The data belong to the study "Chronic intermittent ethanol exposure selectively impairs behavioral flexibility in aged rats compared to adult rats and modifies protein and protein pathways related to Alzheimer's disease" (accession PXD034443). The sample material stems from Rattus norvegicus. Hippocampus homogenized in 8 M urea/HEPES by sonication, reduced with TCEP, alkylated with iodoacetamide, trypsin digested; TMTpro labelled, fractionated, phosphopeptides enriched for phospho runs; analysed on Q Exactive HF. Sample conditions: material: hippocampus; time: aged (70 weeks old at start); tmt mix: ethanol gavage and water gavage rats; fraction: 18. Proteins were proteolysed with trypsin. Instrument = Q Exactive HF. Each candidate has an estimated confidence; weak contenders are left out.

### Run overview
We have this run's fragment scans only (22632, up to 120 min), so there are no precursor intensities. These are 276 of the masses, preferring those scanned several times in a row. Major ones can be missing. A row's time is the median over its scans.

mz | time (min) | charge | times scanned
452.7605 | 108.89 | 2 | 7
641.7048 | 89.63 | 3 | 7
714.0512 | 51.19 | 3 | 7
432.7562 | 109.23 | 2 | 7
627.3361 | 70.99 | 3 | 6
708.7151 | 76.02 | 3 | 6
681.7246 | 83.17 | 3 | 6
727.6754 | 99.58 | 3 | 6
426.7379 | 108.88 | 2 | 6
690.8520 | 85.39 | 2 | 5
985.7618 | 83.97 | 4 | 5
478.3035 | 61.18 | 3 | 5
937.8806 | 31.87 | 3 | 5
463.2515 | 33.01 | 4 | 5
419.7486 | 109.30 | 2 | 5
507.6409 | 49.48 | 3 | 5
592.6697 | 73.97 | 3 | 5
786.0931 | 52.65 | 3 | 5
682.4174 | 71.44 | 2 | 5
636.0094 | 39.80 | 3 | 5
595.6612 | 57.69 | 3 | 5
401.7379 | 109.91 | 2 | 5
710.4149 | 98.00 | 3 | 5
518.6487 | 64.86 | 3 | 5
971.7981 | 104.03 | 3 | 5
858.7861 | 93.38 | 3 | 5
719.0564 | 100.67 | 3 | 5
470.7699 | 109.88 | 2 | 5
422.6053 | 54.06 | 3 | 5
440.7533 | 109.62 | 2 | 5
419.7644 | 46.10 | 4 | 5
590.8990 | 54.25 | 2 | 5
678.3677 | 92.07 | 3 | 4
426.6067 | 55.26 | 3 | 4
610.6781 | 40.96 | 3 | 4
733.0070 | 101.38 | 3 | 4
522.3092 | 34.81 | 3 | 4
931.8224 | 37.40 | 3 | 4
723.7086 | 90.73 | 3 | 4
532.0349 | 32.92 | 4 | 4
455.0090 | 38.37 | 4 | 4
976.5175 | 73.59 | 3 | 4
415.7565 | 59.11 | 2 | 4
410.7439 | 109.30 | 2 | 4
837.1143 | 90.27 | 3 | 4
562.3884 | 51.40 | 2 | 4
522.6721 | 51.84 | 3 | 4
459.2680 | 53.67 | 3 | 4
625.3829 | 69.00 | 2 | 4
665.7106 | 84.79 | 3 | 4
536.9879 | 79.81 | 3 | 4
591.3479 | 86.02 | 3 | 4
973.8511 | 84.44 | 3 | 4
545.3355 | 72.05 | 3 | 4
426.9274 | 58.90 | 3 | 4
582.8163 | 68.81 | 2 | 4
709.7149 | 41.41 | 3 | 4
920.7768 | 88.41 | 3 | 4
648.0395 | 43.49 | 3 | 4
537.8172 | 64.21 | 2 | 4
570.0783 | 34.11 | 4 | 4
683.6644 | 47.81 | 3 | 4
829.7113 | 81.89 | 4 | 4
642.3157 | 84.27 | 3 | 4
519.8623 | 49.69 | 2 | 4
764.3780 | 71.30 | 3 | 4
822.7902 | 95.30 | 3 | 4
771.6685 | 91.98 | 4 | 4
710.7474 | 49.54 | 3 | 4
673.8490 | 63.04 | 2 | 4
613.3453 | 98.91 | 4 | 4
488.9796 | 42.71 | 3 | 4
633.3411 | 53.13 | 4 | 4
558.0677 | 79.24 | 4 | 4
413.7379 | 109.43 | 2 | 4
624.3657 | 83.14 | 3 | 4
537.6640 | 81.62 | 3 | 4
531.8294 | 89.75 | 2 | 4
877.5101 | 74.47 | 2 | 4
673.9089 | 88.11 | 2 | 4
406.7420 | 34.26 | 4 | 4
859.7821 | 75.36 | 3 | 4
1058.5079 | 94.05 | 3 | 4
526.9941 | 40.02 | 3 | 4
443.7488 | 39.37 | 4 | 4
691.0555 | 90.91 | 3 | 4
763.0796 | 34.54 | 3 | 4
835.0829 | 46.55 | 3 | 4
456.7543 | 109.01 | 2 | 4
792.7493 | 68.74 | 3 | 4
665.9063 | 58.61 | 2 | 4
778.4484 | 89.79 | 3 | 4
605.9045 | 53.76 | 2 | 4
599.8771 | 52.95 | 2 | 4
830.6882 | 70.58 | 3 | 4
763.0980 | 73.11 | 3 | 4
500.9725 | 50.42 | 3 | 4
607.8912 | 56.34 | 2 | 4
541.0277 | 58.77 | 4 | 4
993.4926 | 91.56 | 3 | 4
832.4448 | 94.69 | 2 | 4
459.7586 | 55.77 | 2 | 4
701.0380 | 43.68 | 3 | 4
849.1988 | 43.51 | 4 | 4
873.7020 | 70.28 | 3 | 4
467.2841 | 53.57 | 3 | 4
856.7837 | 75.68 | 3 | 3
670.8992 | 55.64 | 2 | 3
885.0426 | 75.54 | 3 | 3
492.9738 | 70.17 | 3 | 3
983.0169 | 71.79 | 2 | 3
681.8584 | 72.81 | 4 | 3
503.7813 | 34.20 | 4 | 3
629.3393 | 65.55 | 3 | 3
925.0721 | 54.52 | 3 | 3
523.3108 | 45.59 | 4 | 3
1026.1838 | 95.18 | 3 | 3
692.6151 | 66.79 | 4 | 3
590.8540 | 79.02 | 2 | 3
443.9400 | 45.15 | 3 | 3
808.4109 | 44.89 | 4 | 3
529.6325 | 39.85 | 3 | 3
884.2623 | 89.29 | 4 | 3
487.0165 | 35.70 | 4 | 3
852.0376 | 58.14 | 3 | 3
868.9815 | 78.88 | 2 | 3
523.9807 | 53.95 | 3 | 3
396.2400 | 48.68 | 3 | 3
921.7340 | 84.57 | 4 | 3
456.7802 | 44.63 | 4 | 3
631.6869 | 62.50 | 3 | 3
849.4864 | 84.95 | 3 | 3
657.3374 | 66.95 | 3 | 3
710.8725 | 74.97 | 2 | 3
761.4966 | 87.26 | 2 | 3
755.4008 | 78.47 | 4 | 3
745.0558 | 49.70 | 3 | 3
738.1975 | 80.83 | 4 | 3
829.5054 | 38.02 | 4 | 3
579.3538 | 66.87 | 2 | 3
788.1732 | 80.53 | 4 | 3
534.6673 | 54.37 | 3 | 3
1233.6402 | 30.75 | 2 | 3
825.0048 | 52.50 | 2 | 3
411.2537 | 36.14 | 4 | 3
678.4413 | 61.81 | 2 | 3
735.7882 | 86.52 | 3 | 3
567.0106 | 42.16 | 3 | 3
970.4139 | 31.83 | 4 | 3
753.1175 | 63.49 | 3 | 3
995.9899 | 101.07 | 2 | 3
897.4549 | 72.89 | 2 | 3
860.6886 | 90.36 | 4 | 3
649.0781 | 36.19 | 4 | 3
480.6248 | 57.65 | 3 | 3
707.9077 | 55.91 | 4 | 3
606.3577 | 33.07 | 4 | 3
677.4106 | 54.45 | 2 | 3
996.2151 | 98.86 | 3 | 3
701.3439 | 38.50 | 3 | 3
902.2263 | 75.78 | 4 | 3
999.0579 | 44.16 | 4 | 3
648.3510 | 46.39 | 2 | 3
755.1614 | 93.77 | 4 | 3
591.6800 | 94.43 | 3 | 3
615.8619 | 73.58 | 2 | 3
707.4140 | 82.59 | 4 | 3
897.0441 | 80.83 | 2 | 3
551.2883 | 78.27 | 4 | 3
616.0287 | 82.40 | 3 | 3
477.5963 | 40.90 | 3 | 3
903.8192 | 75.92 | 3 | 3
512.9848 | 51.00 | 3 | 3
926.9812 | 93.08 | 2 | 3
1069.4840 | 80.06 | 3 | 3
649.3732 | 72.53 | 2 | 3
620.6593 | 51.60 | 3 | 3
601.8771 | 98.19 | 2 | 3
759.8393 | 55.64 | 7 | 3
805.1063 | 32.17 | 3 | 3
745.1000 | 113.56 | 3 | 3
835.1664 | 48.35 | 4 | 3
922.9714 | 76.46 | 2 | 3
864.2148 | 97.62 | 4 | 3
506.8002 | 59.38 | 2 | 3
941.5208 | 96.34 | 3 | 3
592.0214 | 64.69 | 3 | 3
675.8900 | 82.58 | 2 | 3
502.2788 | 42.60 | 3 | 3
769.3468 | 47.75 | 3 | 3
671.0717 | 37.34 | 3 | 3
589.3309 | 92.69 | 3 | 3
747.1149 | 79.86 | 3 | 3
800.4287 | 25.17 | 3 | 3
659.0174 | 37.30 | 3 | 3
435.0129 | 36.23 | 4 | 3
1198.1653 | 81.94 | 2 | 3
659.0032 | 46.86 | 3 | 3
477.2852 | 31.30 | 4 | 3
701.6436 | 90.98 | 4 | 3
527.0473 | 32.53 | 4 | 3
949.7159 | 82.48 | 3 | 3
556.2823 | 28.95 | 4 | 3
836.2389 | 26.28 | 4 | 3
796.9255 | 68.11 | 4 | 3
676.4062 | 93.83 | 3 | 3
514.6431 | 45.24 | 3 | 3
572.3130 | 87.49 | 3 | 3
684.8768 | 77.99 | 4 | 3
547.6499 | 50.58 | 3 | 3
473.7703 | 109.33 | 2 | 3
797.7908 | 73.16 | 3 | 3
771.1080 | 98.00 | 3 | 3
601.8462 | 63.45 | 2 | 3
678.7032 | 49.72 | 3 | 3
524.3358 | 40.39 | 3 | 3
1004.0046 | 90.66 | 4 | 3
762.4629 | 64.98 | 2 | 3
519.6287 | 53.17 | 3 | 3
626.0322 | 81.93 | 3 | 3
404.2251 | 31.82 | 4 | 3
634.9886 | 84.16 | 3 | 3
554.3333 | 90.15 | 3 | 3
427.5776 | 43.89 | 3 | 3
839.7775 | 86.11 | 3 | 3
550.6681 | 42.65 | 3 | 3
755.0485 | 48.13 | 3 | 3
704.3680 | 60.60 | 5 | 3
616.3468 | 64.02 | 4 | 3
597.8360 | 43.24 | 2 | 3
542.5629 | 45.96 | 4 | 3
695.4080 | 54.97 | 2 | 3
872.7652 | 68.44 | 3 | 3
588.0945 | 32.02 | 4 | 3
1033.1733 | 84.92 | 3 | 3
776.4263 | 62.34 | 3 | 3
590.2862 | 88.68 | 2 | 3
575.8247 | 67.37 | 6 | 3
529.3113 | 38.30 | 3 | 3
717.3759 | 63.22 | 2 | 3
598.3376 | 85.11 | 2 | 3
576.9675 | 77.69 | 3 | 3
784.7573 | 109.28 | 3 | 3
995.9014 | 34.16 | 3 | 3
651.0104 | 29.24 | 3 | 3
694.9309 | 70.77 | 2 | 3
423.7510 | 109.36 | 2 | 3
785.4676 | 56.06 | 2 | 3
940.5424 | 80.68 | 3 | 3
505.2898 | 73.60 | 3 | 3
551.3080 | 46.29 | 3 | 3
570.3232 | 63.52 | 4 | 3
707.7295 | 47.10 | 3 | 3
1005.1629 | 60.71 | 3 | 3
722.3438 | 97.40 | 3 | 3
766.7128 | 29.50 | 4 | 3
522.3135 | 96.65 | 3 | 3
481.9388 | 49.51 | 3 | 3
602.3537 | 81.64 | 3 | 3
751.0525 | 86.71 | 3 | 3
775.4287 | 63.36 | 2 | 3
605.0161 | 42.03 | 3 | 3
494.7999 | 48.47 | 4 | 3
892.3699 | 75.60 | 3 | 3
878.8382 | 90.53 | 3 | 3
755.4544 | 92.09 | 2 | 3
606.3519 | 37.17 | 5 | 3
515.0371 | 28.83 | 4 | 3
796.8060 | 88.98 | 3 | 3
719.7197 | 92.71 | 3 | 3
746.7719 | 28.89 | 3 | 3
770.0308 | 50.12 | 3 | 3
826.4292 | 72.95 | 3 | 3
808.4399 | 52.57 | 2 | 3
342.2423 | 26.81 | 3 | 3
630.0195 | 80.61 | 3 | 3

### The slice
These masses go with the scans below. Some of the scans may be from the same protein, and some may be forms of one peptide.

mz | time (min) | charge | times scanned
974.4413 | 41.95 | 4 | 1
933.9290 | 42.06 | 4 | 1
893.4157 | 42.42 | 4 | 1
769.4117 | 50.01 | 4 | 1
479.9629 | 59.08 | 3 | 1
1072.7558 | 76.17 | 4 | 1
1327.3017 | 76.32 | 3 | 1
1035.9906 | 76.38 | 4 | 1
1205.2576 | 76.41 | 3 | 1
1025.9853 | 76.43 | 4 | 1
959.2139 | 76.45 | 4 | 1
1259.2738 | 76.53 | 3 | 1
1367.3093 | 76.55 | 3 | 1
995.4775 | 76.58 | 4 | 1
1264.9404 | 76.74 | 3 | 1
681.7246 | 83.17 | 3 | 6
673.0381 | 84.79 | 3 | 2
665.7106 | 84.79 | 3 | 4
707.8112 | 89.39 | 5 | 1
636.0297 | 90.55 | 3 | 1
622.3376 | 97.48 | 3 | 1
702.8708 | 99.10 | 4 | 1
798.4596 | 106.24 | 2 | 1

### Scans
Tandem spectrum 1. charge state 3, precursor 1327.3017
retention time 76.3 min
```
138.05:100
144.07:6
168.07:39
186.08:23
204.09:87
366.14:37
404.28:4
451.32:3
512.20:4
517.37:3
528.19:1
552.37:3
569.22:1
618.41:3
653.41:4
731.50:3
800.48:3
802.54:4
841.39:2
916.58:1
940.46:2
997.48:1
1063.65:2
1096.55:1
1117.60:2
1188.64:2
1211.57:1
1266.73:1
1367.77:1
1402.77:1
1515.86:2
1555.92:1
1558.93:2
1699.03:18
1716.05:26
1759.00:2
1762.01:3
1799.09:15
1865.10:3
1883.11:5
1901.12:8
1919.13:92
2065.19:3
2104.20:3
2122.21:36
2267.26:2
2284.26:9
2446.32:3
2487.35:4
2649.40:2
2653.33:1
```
Putative peptide: (tmtpro)-VLTLANFTTK(tmtpro) with an N-glycan of about 2264 Da, composition not settled - 90%
Source protein: Thy-1 membrane glycoprotein (Thy1, P01830)
Interpreted peaks:
ion	m/z
ox HexNAc fragment	138.05
ox HexNAc fragment	144.07
ox HexNAc-2H2O	168.07
ox HexNAc-H2O	186.08
ox HexNAc	204.09
ox HexHexNAc	366.14
b1	404.28
y1	451.32
ox HexHexNAcFuc	512.20
b2	517.37
ox Hex2HexNAc	528.19
y2	552.37
b3	618.41
y3	653.41
b4	731.50
y4	800.48
b5	802.54
b6	916.58
b7	1063.65
Y0	1716.05
Y1	1919.13
Y1+Fuc	2065.19
Y2	2122.21
Y3	2284.26
Y4	2446.32

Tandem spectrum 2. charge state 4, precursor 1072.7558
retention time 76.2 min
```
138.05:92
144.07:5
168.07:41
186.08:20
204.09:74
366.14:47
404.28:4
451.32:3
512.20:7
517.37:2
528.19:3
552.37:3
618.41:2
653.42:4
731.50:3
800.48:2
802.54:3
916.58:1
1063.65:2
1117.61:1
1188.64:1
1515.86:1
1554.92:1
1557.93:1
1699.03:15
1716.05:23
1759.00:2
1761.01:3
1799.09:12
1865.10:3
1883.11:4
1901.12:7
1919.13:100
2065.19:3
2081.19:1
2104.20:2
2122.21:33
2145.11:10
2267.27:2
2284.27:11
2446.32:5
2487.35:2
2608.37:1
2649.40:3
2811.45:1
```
Putative peptide: (tmtpro)-VLTLANFTTK(tmtpro) carrying about 2571 Da of N-glycan of unsettled composition, taking the precursor as the M+1 isotope peak - 90%
Source protein: Thy-1 membrane glycoprotein (Thy1, P01830)
Interpreted peaks:
ion	m/z
ox HexNAc fragment	138.05
ox HexNAc fragment	144.07
ox HexNAc-2H2O	168.07
ox HexNAc-H2O	186.08
ox HexNAc	204.09
ox HexHexNAc	366.14
b1	404.28
y1	451.32
ox HexHexNAcFuc	512.20
b2	517.37
ox Hex2HexNAc	528.19
y2	552.37
b3	618.41
y3	653.42
b4	731.50
y4	800.48
b5	802.54
b6	916.58
b7	1063.65
Y0	1716.05
Y1	1919.13
Y1+Fuc	2065.19
Y2	2122.21
Y3	2284.27
Y4	2446.32
Y5	2608.37

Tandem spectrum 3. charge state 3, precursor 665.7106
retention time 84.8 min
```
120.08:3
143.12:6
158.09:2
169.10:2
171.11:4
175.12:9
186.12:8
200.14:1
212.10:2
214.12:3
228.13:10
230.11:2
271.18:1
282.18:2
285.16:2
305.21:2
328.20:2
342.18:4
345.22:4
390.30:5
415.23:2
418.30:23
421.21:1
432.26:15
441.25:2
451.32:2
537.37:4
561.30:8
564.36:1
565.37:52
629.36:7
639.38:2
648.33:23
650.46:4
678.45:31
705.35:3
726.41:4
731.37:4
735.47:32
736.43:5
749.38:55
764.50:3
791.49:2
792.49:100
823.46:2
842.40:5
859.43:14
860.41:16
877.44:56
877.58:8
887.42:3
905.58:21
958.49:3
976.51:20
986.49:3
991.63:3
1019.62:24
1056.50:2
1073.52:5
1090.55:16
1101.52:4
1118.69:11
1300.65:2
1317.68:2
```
Putative peptide: (tmtpro)-LFIGGLNVQTSESGLR - 99%
Source protein: Heterogeneous nuclear ribonucleoprotein A0 (Hnrnpa0, A0ABK0LU98)
Interpreted peaks:
ion	m/z
F immonium	120.08
int IG-CO	143.12
y1-NH3	158.09
int IG	171.11
y1	175.12
int NV-CO	186.12
int LN-CO	200.14
int QT-H2O	212.10
int NV	214.12
int LN	228.13
int QT	230.11
y2-NH3	271.18
int GLN	285.16
tag ion	305.21
y3-NH3	328.20
int NVQ	342.18
y3	345.22
a1	390.30
y4-NH3	415.23
b1	418.30
y4	432.26
a2	537.37
y5	561.30
b2	565.37
y6	648.33
a3	650.46
b3	678.45
y7-H2O	731.37
b4	735.47
y7	749.38
a5	764.50
b5	792.49
y8-H2O	859.43
y8-NH3	860.41
y8	877.44
a6	877.58
b6	905.58
y9-H2O	958.49
y9	976.51
a7	991.63
b7	1019.62
y10-NH3	1073.52
y10	1090.55
b8	1118.69
y13-NH3	1300.65
y13	1317.68

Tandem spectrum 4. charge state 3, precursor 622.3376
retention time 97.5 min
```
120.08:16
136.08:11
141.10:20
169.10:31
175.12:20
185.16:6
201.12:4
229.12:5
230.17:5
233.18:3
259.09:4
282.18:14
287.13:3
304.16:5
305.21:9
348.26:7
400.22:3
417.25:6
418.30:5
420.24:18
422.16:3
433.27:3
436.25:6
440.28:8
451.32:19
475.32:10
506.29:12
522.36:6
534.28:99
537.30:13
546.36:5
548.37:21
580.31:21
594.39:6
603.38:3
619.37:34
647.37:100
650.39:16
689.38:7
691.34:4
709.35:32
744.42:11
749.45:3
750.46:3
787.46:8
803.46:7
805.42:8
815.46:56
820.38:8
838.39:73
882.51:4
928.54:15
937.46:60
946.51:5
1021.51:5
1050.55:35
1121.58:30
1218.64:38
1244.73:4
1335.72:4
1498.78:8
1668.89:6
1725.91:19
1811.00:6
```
Putative peptide: (tmtpro)-DNIPALVEEYLER - 99%
Source protein: Activating signal cointegrator 1 complex subunit 2 (Ascc2, A0A8I6ANY1)
Interpreted peaks:
ion	m/z
Y immonium	136.08
int PA-CO	141.10
int PA	169.10
y1	175.12
int VE-CO	201.12
int VE	229.12
int EE	259.09
int IPA	282.18
y2-NH3	287.13
y2	304.16
tag ion	305.21
y3-NH3	400.22
y3	417.25
b1	420.24
int EEY	422.16
a2	506.29
b2	534.28
y4	580.31
a3	619.37
b3	647.37
y5-H2O	691.34
y5	709.35
b4	744.42
a5	787.46
b5	815.46
y6-H2O	820.38
y6	838.39
b6	928.54
y7	937.46
y8	1050.55
y9	1121.58
y10	1218.64

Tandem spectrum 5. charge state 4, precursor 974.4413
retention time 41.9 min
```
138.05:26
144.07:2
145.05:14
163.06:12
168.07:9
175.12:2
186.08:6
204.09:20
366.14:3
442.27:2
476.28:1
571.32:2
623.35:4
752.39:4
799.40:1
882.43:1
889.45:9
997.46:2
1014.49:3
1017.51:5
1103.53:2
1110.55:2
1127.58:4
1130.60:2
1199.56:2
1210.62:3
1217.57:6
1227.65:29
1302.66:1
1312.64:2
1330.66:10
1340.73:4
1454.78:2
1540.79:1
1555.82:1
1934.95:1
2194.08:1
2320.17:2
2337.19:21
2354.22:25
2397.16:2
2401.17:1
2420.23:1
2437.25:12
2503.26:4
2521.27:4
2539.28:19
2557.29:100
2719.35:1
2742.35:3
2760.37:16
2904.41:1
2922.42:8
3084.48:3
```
Putative peptide: (tmtpro)-HEN(HexNAc2Hex7)NTNLPIQHEFSLTR - 90%
Source protein: Thy-1 membrane glycoprotein (Thy1, P01830)
Interpreted peaks:
ion	m/z
ox HexNAc fragment	138.05
ox HexNAc fragment	144.07
ox HexNAc-2H2O	168.07
y1	175.12
ox HexNAc-H2O	186.08
ox HexNAc	204.09
ox HexHexNAc	366.14
b1	442.27
y4	476.28
b2	571.32
y5	623.35
y6	752.39
b4	799.40
b5-H2O	882.43
y7	889.45
b6-NH3	997.46
b6	1014.49
y8	1017.51
b7-NH3	1110.55
b7	1127.58
y9	1130.60
y10-NH3	1210.62
y10	1227.65
y11	1340.73
y12	1454.78
y13	1555.82
Y0	2354.22
Y1	2557.29
Y2	2760.37
Y3	2922.42
Y4	3084.48

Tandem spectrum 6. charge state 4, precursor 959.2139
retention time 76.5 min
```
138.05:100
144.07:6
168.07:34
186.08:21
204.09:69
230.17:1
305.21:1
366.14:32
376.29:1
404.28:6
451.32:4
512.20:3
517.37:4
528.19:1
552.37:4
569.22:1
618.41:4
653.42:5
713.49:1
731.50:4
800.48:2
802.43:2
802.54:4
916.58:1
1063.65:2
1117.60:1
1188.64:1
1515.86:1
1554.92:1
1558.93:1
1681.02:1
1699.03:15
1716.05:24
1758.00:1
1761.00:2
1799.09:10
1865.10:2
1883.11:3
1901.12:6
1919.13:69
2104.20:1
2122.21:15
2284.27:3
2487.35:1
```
Putative peptide: (tmtpro)-VLTLANFTTK(tmtpro) carrying about 2118 Da of N-glycan of unsettled composition - 90%
Source protein: Thy-1 membrane glycoprotein (Thy1, P01830)
Interpreted peaks:
ion	m/z
ox HexNAc fragment	138.05
ox HexNAc fragment	144.07
ox HexNAc-2H2O	168.07
ox HexNAc-H2O	186.08
ox HexNAc	204.09
tag ion	305.21
ox HexHexNAc	366.14
a1	376.29
b1	404.28
y1	451.32
ox HexHexNAcFuc	512.20
b2	517.37
ox Hex2HexNAc	528.19
y2	552.37
b3	618.41
y3	653.42
b4-H2O	713.49
b4	731.50
y4	800.48
b5	802.54
b6	916.58
b7	1063.65
Y0	1716.05
Y1	1919.13
Y2	2122.21
Y3	2284.27

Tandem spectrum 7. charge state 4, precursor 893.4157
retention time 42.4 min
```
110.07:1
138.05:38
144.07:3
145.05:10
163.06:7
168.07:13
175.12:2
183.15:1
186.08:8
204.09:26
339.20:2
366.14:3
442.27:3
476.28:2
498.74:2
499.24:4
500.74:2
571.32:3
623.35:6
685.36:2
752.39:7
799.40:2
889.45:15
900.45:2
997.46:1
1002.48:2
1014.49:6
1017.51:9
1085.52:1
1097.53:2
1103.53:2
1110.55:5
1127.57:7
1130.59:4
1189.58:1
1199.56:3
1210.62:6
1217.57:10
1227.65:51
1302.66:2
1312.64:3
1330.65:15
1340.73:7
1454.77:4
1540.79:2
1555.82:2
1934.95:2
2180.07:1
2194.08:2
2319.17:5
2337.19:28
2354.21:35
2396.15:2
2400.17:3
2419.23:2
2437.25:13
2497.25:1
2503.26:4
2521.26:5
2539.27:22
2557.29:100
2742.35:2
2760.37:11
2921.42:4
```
Putative peptide: (tmtpro)-HEN(HexNAc2Hex5)NTNLPIQHEFSLTR - 90%
Source protein: Thy-1 membrane glycoprotein (Thy1, P01830)
Interpreted peaks:
ion	m/z
H immonium	110.07
ox HexNAc fragment	138.05
ox HexNAc fragment	144.07
ox HexNAc-2H2O	168.07
y1	175.12
ox HexNAc-H2O	186.08
ox HexNAc	204.09
int PIQ	339.20
ox HexHexNAc	366.14
b1	442.27
y4	476.28
b6-H2O 2+	498.74
b6-NH3 2+	499.24
y8-NH3 2+	500.74
b2	571.32
y5	623.35
b3	685.36
y6	752.39
b4	799.40
y7	889.45
b5	900.45
b6-NH3	997.46
b6	1014.49
y8	1017.51
b7-NH3	1110.55
b7	1127.57
y9	1130.59
y10-NH3	1210.62
y10	1227.65
y11	1340.73
y12	1454.77
y13	1555.82
Y0	2354.21
Y1	2557.29
Y2	2760.37

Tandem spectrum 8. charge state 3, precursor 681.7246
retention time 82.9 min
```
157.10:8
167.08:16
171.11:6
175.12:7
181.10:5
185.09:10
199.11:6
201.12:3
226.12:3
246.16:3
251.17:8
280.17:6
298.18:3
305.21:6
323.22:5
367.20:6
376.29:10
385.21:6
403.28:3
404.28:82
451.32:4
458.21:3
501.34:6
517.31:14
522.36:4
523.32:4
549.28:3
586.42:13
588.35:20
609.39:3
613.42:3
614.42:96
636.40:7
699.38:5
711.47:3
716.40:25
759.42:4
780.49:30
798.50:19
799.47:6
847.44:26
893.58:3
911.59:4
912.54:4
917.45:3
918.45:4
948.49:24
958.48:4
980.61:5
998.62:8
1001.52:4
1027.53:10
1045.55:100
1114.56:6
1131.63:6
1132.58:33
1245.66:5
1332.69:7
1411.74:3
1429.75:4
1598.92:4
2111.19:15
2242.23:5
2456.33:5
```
Putative peptide: (tmtpro)-VPLPSLSPTMQAGTIAR - 99%
Source protein: Dihydrolipoyllysine-residue acetyltransferase component of pyruvate dehydrogenase complex, mitochondrial (Dlat, P08461)
Interpreted peaks:
ion	m/z
int PS-CO	157.10
int PS-H2O	167.08
int PT-CO	171.11
y1	175.12
int PT-H2O	181.10
int PS	185.09
int PT	199.11
int SL	201.12
y2	246.16
int LPS-H2O	280.17
int LPS	298.18
tag ion	305.21
a1	376.29
int PSLS	385.21
b1	404.28
int PTMQ	458.21
b2	501.34
y5	517.31
a3	586.42
y6	588.35
b3	614.42
y7-NH3	699.38
b4	711.47
y7	716.40
b5-H2O	780.49
b5	798.50
y8	847.44
b6-H2O	893.58
b6	911.59
y9	948.49
b7-H2O	980.61
b7	998.62
y10-H2O	1027.53
y10	1045.55
y11-H2O	1114.56
y11	1132.58
y12	1245.66
y13	1332.69
y14-H2O	1411.74
y14	1429.75

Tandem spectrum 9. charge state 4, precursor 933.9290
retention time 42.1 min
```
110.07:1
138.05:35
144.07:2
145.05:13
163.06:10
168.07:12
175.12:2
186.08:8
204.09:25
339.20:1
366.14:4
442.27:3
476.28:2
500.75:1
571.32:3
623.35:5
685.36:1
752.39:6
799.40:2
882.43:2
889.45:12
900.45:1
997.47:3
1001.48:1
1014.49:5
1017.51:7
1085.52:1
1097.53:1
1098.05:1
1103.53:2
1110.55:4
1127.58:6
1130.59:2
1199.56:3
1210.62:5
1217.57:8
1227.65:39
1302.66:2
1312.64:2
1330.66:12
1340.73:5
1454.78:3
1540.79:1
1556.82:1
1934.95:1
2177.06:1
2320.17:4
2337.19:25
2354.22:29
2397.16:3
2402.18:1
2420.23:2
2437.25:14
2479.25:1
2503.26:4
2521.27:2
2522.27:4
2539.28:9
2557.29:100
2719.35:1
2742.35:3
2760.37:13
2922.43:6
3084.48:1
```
Putative peptide: (tmtpro)-HEN(HexNAc2Hex6)NTNLPIQHEFSLTR - 90%
Source protein: Thy-1 membrane glycoprotein (Thy1, P01830)
Interpreted peaks:
ion	m/z
H immonium	110.07
ox HexNAc fragment	138.05
ox HexNAc fragment	144.07
ox HexNAc-2H2O	168.07
y1	175.12
ox HexNAc-H2O	186.08
ox HexNAc	204.09
int PIQ	339.20
ox HexHexNAc	366.14
b1	442.27
y4	476.28
y8-NH3 2+	500.75
b2	571.32
y5	623.35
b3	685.36
y6	752.39
b4	799.40
b5-H2O	882.43
y7	889.45
b5	900.45
b6-NH3	997.47
b6	1014.49
y8	1017.51
b7-NH3	1110.55
b7	1127.58
y9	1130.59
y10-NH3	1210.62
y10	1227.65
y11	1340.73
y12	1454.78
Y0	2354.22
Y1	2557.29
Y2	2760.37
Y3	2922.43
Y4	3084.48

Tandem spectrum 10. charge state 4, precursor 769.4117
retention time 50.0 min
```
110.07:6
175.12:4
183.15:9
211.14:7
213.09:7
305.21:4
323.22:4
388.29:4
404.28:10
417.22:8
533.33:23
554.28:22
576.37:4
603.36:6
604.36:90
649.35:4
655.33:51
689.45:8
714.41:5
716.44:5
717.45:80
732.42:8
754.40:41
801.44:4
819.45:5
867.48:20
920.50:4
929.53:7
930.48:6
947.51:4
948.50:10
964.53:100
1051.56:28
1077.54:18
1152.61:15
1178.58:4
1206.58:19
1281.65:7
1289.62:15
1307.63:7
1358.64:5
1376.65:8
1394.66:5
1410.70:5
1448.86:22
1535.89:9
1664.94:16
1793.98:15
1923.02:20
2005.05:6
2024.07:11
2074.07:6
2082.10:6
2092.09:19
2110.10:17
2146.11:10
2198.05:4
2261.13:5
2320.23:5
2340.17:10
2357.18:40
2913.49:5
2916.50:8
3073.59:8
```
Putative peptide: (tmtpro)-VEAIPN(deam)SK(tmtpro)SEEETSPLVTHQNR - 98%
Source protein: Amino acid transporter (Slc1a4, A6JQ21)
Interpreted peaks:
ion	m/z
H immonium	110.07
y1	175.12
int IP-CO	183.15
int IP	211.14
int PN(deam)	213.09
tag ion	305.21
b1	404.28
y3	417.22
b2	533.33
y4	554.28
a3	576.37
b3	604.36
y5	655.33
a4	689.45
b4	717.45
int PN(deam)SK(tmtpro)	732.42
y6	754.40
int PN(deam)SK(tmtpro)S	819.45
y7	867.48
b6	929.53
y8-NH3	947.51
int PN(deam)SK(tmtpro)SE	948.50
y8	964.53
y9	1051.56
y10	1152.61
y11	1281.65
y12	1410.70
b8	1448.86
b9	1535.89
b10	1664.94
b11	1793.98
b12	1923.02
b13	2024.07
y16	2146.11
y17	2261.13
y18-H2O	2340.17

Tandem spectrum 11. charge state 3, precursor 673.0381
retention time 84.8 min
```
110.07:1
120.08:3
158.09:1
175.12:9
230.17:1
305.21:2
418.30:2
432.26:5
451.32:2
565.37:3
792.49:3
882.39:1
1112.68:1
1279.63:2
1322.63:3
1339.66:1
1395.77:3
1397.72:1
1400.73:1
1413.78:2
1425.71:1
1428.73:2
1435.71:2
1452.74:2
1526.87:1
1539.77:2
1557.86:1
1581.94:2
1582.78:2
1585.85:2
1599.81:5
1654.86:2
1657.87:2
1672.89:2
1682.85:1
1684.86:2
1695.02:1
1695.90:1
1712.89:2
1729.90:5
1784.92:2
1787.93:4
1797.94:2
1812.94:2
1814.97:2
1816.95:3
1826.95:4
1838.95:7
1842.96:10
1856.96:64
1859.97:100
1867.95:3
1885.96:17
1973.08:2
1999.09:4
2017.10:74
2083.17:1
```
Relative to scan 3, the neutral mass is about 21.98 Da heavier. The peaks in common include that scan's b1, b2, b5, y1 and y4. Moved by the same mass: that scan's y13 to 1339.66.
Putative peptide: (tmtpro)-LFIGGLNVQTSESGLR + a sodium ion in place of a proton (+21.982 Da) (site open) - 90%
Source protein: Heterogeneous nuclear ribonucleoprotein A0 (Hnrnpa0, A0ABK0LU98)
Interpreted peaks:
ion	m/z
F immonium	120.08
y1-NH3	158.09
y1	175.12
tag ion	305.21
b1	418.30
y4	432.26
b2	565.37
b5	792.49
y8-NH3	882.39
y13-NH3	1322.63
y13	1339.66
y14-NH3	1435.71
y14	1452.74
a12	1557.86
y15-NH3	1582.78
b12	1585.85
y15	1599.81
b13-H2O	1654.86
b13	1672.89
b14-NH3	1712.89
b14	1729.90
prec	2017.10

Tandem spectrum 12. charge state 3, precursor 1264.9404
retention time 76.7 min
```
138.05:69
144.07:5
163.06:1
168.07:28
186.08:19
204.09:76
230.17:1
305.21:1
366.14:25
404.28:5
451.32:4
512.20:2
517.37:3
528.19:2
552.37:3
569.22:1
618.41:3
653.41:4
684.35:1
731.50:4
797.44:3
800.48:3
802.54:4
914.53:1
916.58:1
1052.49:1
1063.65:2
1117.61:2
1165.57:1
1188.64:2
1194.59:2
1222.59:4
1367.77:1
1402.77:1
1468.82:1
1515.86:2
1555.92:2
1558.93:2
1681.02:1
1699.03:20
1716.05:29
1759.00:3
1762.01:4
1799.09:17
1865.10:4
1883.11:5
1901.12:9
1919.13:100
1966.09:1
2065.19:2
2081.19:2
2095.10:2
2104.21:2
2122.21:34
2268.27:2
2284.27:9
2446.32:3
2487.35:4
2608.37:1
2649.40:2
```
Putative peptide: (tmtpro)-VLTLANFTTK(tmtpro) with an N-glycan of about 2077 Da, composition not settled - 90%
Source protein: Thy-1 membrane glycoprotein (Thy1, P01830)
Interpreted peaks:
ion	m/z
ox HexNAc fragment	138.05
ox HexNAc fragment	144.07
ox HexNAc-2H2O	168.07
ox HexNAc-H2O	186.08
ox HexNAc	204.09
tag ion	305.21
ox HexHexNAc	366.14
b1	404.28
y1	451.32
ox HexHexNAcFuc	512.20
b2	517.37
ox Hex2HexNAc	528.19
y2	552.37
b3	618.41
y3	653.41
b4	731.50
y4	800.48
b5	802.54
y5	914.53
b6	916.58
b7	1063.65
Y0	1716.05
Y1	1919.13
Y1+Fuc	2065.19
Y2	2122.21
Y2+Fuc	2268.27
Y3	2284.27
Y4	2446.32
Y5	2608.37

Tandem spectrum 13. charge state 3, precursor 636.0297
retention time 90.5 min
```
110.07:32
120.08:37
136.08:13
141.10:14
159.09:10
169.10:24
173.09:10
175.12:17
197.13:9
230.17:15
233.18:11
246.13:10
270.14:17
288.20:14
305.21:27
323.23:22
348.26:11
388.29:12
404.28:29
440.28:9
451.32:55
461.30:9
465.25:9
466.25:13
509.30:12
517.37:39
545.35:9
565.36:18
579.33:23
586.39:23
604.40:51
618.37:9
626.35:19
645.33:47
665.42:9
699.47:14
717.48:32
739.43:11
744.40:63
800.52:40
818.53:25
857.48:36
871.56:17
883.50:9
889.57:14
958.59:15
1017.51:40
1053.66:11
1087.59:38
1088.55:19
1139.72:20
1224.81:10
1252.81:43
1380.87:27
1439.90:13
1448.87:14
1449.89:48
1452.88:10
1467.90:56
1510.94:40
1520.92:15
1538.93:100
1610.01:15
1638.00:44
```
Putative peptide: (tmtpro)-VISLTAC(cam)LVNQN(deam)LR - 65%; or (tmtpro)-VISLTAC(cam)LVN(deam)QNLR - 25%; or (tmtpro)-VISLTAC(cam)LVNQ(deam)NLR - 10%
Too few site-determining ions to place the modification firmly.
Source protein: Thy-1 membrane glycoprotein (Thy1, P01830)
Interpreted peaks (first sequence):
ion	m/z
y1	175.12
y2	288.20
tag ion	305.21
b1	404.28
b2	517.37
b3-H2O	586.39
b3	604.40
y5	645.33
b4-H2O	699.47
b4	717.48
y6	744.40
b5-H2O	800.52
b5	818.53
y7	857.48
b6-H2O	871.56
b6	889.57
y8	1017.51
y9	1088.55

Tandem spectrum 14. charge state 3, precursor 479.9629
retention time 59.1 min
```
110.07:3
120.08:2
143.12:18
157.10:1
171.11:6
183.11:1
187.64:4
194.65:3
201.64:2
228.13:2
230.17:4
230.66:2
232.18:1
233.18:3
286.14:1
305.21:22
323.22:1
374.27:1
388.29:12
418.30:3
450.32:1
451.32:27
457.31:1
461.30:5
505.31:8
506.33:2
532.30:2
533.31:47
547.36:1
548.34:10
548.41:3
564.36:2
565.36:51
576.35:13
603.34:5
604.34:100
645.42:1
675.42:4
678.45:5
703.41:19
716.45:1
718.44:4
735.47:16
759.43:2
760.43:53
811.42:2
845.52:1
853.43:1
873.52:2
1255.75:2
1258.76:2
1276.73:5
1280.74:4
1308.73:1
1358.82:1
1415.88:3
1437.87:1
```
Putative peptide: (tmtpro)-PMAVGLNK(tmtpro) - 99%
Source protein: Large ribosomal subunit protein eL36 (Rpl36, P39032)
Interpreted peaks:
ion	m/z
int AV-CO	143.12
int VG	157.10
int AV	171.11
int LN	228.13
tag ion	305.21
a1	374.27
y1	451.32
a2	505.31
b2	533.31
y2-H2O	547.36
y2-NH3	548.34
y2	565.36
a3	576.35
b3	604.34
a4	675.42
y3	678.45
b4	703.41
y4-NH3	718.44
y4	735.47
b5	760.43
a6	845.52
b6	873.52
prec	1437.87

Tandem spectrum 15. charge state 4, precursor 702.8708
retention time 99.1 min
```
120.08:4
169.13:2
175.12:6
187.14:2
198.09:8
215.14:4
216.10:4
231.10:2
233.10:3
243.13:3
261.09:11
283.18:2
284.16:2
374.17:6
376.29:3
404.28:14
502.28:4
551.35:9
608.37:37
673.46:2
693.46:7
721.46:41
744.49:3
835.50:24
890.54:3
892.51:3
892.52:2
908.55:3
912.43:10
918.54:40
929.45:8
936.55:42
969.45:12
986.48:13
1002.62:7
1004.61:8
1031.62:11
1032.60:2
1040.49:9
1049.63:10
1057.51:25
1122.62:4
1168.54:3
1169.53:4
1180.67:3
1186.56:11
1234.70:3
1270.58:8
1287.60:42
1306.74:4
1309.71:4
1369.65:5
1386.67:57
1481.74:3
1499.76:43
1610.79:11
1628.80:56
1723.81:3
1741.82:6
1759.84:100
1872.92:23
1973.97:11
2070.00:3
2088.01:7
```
Putative peptide: (tmtpro)-VFGLNTLMEIVTEAGPGSGEGNRR - 99%
Source protein: MAP kinase-activating death domain protein (Madd, A0A0G2KA27)
Interpreted peaks:
ion	m/z
F immonium	120.08
y1	175.12
int TL-CO	187.14
int NT-H2O	198.09
int TL	215.14
int NT	216.10
int TE	231.10
int ME-CO	233.10
y4-NH3 2+	243.13
int ME	261.09
int LME	374.17
a1	376.29
b1	404.28
y4	502.28
b2	551.35
b3	608.37
a4	693.46
b4	721.46
b5	835.50
a6	908.55
y9-NH3	912.43
b6-H2O	918.54
y9	929.45
b6	936.55
y10-NH3	969.45
y10	986.48
b7-H2O	1031.62
b7-NH3	1032.60
y11-NH3	1040.49
b7	1049.63
y11	1057.51
y12-H2O	1168.54
y12-NH3	1169.53
b8	1180.67
y12	1186.56
y13-NH3	1270.58
y13	1287.60
b9	1309.71
y14-NH3	1369.65
y14	1386.67
y15-H2O	1481.74
y15	1499.76
y16-H2O	1610.79
y16	1628.80
y17-H2O	1741.82
y17	1759.84
y18	1872.92
y19	1973.97
y20-H2O	2070.00
y20	2088.01

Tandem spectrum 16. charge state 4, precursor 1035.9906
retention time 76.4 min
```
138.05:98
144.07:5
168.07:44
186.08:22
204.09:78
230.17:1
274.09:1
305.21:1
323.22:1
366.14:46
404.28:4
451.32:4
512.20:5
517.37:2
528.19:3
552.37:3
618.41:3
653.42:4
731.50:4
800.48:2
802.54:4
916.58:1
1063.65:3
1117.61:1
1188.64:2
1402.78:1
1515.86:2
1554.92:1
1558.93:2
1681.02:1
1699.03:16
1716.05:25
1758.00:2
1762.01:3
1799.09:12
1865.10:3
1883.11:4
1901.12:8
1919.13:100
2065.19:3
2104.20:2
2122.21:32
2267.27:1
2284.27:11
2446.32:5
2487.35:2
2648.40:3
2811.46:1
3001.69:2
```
Putative peptide: (tmtpro)-VLTLANFTTK(tmtpro) plus an N-glycan near 2425 Da; its composition is open - 90%
Source protein: Thy-1 membrane glycoprotein (Thy1, P01830)
Interpreted peaks:
ion	m/z
ox HexNAc fragment	138.05
ox HexNAc fragment	144.07
ox HexNAc-2H2O	168.07
ox HexNAc-H2O	186.08
ox HexNAc	204.09
ox NeuAc-H2O	274.09
tag ion	305.21
ox HexHexNAc	366.14
b1	404.28
y1	451.32
ox HexHexNAcFuc	512.20
b2	517.37
ox Hex2HexNAc	528.19
y2	552.37
b3	618.41
y3	653.42
b4	731.50
y4	800.48
b5	802.54
b6	916.58
b7	1063.65
Y0	1716.05
Y1	1919.13
Y1+Fuc	2065.19
Y2	2122.21
Y3	2284.27
Y4	2446.32

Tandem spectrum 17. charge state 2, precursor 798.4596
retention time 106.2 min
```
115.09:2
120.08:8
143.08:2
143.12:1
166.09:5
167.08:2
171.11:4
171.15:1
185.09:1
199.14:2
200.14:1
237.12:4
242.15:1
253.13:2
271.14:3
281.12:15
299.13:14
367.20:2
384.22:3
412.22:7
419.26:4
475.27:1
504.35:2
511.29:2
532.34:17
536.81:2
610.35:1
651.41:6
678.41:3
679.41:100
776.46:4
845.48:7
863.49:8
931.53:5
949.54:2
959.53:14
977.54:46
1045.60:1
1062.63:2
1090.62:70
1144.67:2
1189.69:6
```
Putative peptide: (tmtpro)-NLFPSNLVVAAF - 99%
Source protein: Amino acid transporter (Slc1a4, A6JQ21)
Interpreted peaks:
ion	m/z
int AA-CO	115.09
F immonium	120.08
int AA	143.08
int VA-CO	143.12
y1	166.09
int PS-H2O	167.08
int VA	171.11
int VV-CO	171.15
int PS	185.09
int VV	199.14
y2	237.12
int VAA	242.15
int PSN-H2O	281.12
int PSN	299.13
int PSNL	412.22
b1	419.26
a2	504.35
int PSNLV	511.29
b2	532.34
int PSNLVV	610.35
a3	651.41
b3	679.41
b4	776.46
b5-H2O	845.48
b5	863.49
a6	949.54
b6-H2O	959.53
b6	977.54
a7	1062.63
b7	1090.62
b8	1189.69

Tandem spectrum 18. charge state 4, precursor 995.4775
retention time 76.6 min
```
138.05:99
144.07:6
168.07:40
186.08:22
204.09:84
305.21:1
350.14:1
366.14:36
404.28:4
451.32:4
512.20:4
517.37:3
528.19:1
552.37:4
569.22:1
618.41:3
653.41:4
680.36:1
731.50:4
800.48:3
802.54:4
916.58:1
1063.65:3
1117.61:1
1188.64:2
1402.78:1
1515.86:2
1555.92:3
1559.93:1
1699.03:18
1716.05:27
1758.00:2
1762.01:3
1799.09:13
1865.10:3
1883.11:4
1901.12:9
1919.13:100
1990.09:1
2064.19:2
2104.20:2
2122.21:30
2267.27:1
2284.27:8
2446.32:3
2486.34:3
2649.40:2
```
Putative peptide: (tmtpro)-VLTLANFTTK(tmtpro), glycosylated (about 2263 Da of glycan, composition uncertain) - 90%
Source protein: Thy-1 membrane glycoprotein (Thy1, P01830)
Interpreted peaks:
ion	m/z
ox HexNAc fragment	138.05
ox HexNAc fragment	144.07
ox HexNAc-2H2O	168.07
ox HexNAc-H2O	186.08
ox HexNAc	204.09
tag ion	305.21
ox HexHexNAc	366.14
b1	404.28
y1	451.32
ox HexHexNAcFuc	512.20
b2	517.37
ox Hex2HexNAc	528.19
y2	552.37
b3	618.41
y3	653.41
b4	731.50
y4	800.48
b5	802.54
b6	916.58
b7	1063.65
Y0	1716.05
Y1	1919.13
Y2	2122.21
Y3	2284.27
Y4	2446.32

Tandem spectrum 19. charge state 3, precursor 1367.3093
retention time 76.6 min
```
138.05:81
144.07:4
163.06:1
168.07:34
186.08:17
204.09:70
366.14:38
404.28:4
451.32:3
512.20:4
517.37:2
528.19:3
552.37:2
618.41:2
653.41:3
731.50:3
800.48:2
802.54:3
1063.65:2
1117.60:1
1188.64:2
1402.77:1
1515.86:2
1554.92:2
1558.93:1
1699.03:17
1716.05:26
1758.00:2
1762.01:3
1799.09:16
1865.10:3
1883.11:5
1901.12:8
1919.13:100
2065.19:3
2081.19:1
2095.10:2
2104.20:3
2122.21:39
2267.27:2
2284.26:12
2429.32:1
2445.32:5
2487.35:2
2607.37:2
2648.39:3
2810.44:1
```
Putative peptide: (tmtpro)-VLTLANFTTK(tmtpro) plus an N-glycan near 2384 Da; its composition is open - 90%
Source protein: Thy-1 membrane glycoprotein (Thy1, P01830)
Interpreted peaks:
ion	m/z
ox HexNAc fragment	138.05
ox HexNAc fragment	144.07
ox HexNAc-2H2O	168.07
ox HexNAc-H2O	186.08
ox HexNAc	204.09
ox HexHexNAc	366.14
b1	404.28
y1	451.32
ox HexHexNAcFuc	512.20
b2	517.37
ox Hex2HexNAc	528.19
y2	552.37
b3	618.41
y3	653.41
b4	731.50
y4	800.48
b5	802.54
b7	1063.65
Y0	1716.05
Y1	1919.13
Y1+Fuc	2065.19
Y2	2122.21
Y3	2284.26

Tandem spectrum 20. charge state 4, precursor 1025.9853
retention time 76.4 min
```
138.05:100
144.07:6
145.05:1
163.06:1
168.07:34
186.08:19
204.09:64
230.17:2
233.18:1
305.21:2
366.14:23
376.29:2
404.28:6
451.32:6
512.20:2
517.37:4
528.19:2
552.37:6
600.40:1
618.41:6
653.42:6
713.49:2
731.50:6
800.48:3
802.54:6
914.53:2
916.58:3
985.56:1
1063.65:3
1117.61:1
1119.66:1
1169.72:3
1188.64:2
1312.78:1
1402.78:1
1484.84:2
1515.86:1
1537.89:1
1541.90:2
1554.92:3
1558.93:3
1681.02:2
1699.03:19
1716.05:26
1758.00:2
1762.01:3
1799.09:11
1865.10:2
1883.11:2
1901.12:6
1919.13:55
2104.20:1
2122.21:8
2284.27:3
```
Putative peptide: (tmtpro)-VLTLANFTTK(tmtpro) plus an N-glycan near 2385 Da; its composition is open - 90%
Source protein: Thy-1 membrane glycoprotein (Thy1, P01830)
Interpreted peaks:
ion	m/z
ox HexNAc fragment	138.05
ox HexNAc fragment	144.07
ox HexNAc-2H2O	168.07
ox HexNAc-H2O	186.08
ox HexNAc	204.09
tag ion	305.21
ox HexHexNAc	366.14
a1	376.29
b1	404.28
y1	451.32
ox HexHexNAcFuc	512.20
b2	517.37
ox Hex2HexNAc	528.19
y2	552.37
b3-H2O	600.40
b3	618.41
y3	653.42
b4-H2O	713.49
b4	731.50
y4	800.48
b5	802.54
y5	914.53
b6	916.58
y6	985.56
b7	1063.65
y9	1312.78
Y0	1716.05
Y1	1919.13
Y2	2122.21
Y3	2284.27

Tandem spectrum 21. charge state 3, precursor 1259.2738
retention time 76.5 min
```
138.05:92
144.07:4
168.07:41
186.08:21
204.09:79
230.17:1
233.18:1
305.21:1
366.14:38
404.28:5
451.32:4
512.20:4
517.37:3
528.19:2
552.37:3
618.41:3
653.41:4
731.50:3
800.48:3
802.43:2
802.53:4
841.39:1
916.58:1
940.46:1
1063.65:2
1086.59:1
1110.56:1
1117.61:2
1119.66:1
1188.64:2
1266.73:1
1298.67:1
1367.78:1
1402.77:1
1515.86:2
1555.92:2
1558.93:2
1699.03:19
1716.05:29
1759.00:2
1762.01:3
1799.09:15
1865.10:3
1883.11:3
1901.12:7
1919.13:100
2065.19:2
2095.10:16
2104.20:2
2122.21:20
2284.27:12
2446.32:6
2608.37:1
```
Putative peptide: (tmtpro)-VLTLANFTTK(tmtpro) plus an N-glycan near 2060 Da; its composition is open - 90%
Source protein: Thy-1 membrane glycoprotein (Thy1, P01830)
Interpreted peaks:
ion	m/z
ox HexNAc fragment	138.05
ox HexNAc fragment	144.07
ox HexNAc-2H2O	168.07
ox HexNAc-H2O	186.08
ox HexNAc	204.09
tag ion	305.21
ox HexHexNAc	366.14
b1	404.28
y1	451.32
ox HexHexNAcFuc	512.20
b2	517.37
ox Hex2HexNAc	528.19
y2	552.37
b3	618.41
y3	653.41
b4	731.50
y4	800.48
b5	802.53
b6	916.58
b7	1063.65
Y0	1716.05
Y1	1919.13
Y1+Fuc	2065.19
Y2	2122.21
Y3	2284.27
Y4	2446.32
Y5	2608.37

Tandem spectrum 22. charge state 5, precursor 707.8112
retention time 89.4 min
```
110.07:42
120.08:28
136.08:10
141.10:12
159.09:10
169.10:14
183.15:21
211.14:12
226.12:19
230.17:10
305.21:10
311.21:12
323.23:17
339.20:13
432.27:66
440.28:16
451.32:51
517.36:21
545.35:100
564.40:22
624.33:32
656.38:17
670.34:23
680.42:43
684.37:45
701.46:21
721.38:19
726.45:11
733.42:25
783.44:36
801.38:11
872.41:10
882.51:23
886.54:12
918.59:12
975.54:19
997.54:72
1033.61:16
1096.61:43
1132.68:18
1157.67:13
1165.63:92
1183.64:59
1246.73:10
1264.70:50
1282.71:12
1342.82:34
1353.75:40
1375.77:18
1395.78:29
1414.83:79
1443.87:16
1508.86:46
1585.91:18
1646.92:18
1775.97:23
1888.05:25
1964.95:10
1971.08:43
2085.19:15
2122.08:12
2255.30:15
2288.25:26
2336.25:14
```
Putative peptide: (tmtpro)-QNHVVDVSVAVSTPAGLITPIVFNAHIK(tmtpro) - 99%
Source protein: Dihydrolipoyllysine-residue acetyltransferase component of pyruvate dehydrogenase complex, mitochondrial (Dlat, P08461)
Interpreted peaks:
ion	m/z
H immonium	110.07
F immonium	120.08
int PA-CO	141.10
int PA	169.10
int PI-CO	183.15
int PI	211.14
int PAG	226.12
tag ion	305.21
int PAGL	339.20
y1	451.32
y2	564.40
a3	656.38
b3	684.37
y3	701.46
b4	783.44
b5	882.51
y5	886.54
b6	997.54
y6	1033.61
b7	1096.61
y7	1132.68
b8-H2O	1165.63
b8	1183.64
b9-H2O	1264.70
b9	1282.71
y9	1342.82
b10	1353.75
y10	1443.87

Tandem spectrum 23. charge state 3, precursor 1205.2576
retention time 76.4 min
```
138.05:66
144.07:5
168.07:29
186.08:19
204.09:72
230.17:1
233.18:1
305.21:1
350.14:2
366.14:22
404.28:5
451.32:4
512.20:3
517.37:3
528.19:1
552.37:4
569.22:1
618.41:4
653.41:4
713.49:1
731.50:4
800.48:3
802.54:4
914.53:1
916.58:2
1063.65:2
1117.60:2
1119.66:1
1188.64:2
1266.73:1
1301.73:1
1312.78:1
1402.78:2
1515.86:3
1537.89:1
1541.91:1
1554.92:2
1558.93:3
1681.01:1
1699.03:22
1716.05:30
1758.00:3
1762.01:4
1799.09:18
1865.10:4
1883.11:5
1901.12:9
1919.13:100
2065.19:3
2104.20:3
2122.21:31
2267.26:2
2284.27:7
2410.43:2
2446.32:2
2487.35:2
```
Putative peptide: (tmtpro)-VLTLANFTTK(tmtpro), glycosylated (about 1898 Da of glycan, composition uncertain) - 90%
Source protein: Thy-1 membrane glycoprotein (Thy1, P01830)
Interpreted peaks:
ion	m/z
ox HexNAc fragment	138.05
ox HexNAc fragment	144.07
ox HexNAc-2H2O	168.07
ox HexNAc-H2O	186.08
ox HexNAc	204.09
tag ion	305.21
ox HexHexNAc	366.14
b1	404.28
y1	451.32
ox HexHexNAcFuc	512.20
b2	517.37
ox Hex2HexNAc	528.19
y2	552.37
b3	618.41
y3	653.41
b4-H2O	713.49
b4	731.50
y4	800.48
b5	802.54
y5	914.53
b6	916.58
b7	1063.65
y9	1312.78
Y0	1716.05
Y1	1919.13
Y1+Fuc	2065.19
Y2	2122.21
Y3	2284.27
Y4	2446.32

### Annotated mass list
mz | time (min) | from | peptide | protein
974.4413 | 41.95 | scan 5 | (tmtpro)-HEN(HexNAc2Hex7)NTNLPIQHEFSLTR | Thy1
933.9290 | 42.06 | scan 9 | (tmtpro)-HEN(HexNAc2Hex6)NTNLPIQHEFSLTR | Thy1
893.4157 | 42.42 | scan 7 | (tmtpro)-HEN(HexNAc2Hex5)NTNLPIQHEFSLTR | Thy1
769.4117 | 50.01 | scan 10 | (tmtpro)-VEAIPN(deam)SK(tmtpro)SEEETSPLVTHQNR | Slc1a4
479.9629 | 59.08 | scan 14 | (tmtpro)-PMAVGLNK(tmtpro) | Rpl36
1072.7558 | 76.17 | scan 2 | (tmtpro)-VLTLANFTTK(tmtpro), glycosylated (about 2571 Da of glycan, composition uncertain), taking the precursor as the M+1 isotope peak | Thy1
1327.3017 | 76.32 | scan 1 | (tmtpro)-VLTLANFTTK(tmtpro) carrying about 2264 Da of N-glycan of unsettled composition | Thy1
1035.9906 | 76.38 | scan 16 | (tmtpro)-VLTLANFTTK(tmtpro) carrying about 2425 Da of N-glycan of unsettled composition | Thy1
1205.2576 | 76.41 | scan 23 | (tmtpro)-VLTLANFTTK(tmtpro), glycosylated (about 1898 Da of glycan, composition uncertain) | Thy1
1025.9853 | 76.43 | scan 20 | (tmtpro)-VLTLANFTTK(tmtpro) carrying about 2385 Da of N-glycan of unsettled composition | Thy1
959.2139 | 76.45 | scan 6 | (tmtpro)-VLTLANFTTK(tmtpro) with an N-glycan of about 2118 Da, composition not settled | Thy1
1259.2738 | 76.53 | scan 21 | (tmtpro)-VLTLANFTTK(tmtpro), glycosylated (about 2060 Da of glycan, composition uncertain) | Thy1
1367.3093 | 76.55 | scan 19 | (tmtpro)-VLTLANFTTK(tmtpro) plus an N-glycan near 2384 Da; its composition is open | Thy1
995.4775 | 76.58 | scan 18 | (tmtpro)-VLTLANFTTK(tmtpro) with an N-glycan of about 2263 Da, composition not settled | Thy1
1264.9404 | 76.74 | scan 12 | (tmtpro)-VLTLANFTTK(tmtpro), glycosylated (about 2077 Da of glycan, composition uncertain) | Thy1
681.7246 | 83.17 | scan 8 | (tmtpro)-VPLPSLSPTMQAGTIAR | Dlat
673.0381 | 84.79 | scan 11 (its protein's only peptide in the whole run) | (tmtpro)-LFIGGLNVQTSESGLR + a sodium ion in place of a proton (+21.982 Da) (site open) | Hnrnpa0 (rests on one peptide)
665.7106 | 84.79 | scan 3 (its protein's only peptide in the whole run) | (tmtpro)-LFIGGLNVQTSESGLR | Hnrnpa0 (rests on one peptide)
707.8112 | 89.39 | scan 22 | (tmtpro)-QNHVVDVSVAVSTPAGLITPIVFNAHIK(tmtpro) | Dlat
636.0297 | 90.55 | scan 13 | (tmtpro)-VISLTAC(cam)LVNQN(deam)LR (site uncertain) | Thy1
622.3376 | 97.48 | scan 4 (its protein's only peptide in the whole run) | (tmtpro)-DNIPALVEEYLER | Ascc2 (rests on one peptide)
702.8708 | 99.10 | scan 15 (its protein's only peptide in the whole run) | (tmtpro)-VFGLNTLMEIVTEAGPGSGEGNRR | Madd (rests on one peptide)
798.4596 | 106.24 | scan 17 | (tmtpro)-NLFPSNLVVAAF | Slc1a4

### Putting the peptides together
- Scans 1, 2, 5, 6, 7, 9, 12, 13, 16, 18, 19, 20, 21 and 23: 3 peptides of Thy-1 membrane glycoprotein (Thy1, P01830). These scans cover residues 22-35, 40-56 and 88-97 of its 161 residues.
- Scans 8 and 22: 2 peptides of Dihydrolipoyllysine-residue acetyltransferase component of pyruvate dehydrogenase complex, mitochondrial (Dlat, P08461). These scans cover residues 85-101 and 490-517 of its 632 residues.
- Scans 10 and 17: 2 peptides of Amino acid transporter (Slc1a4, A6JQ21). These scans cover residues 174-185 and 491-512 of its 529 residues.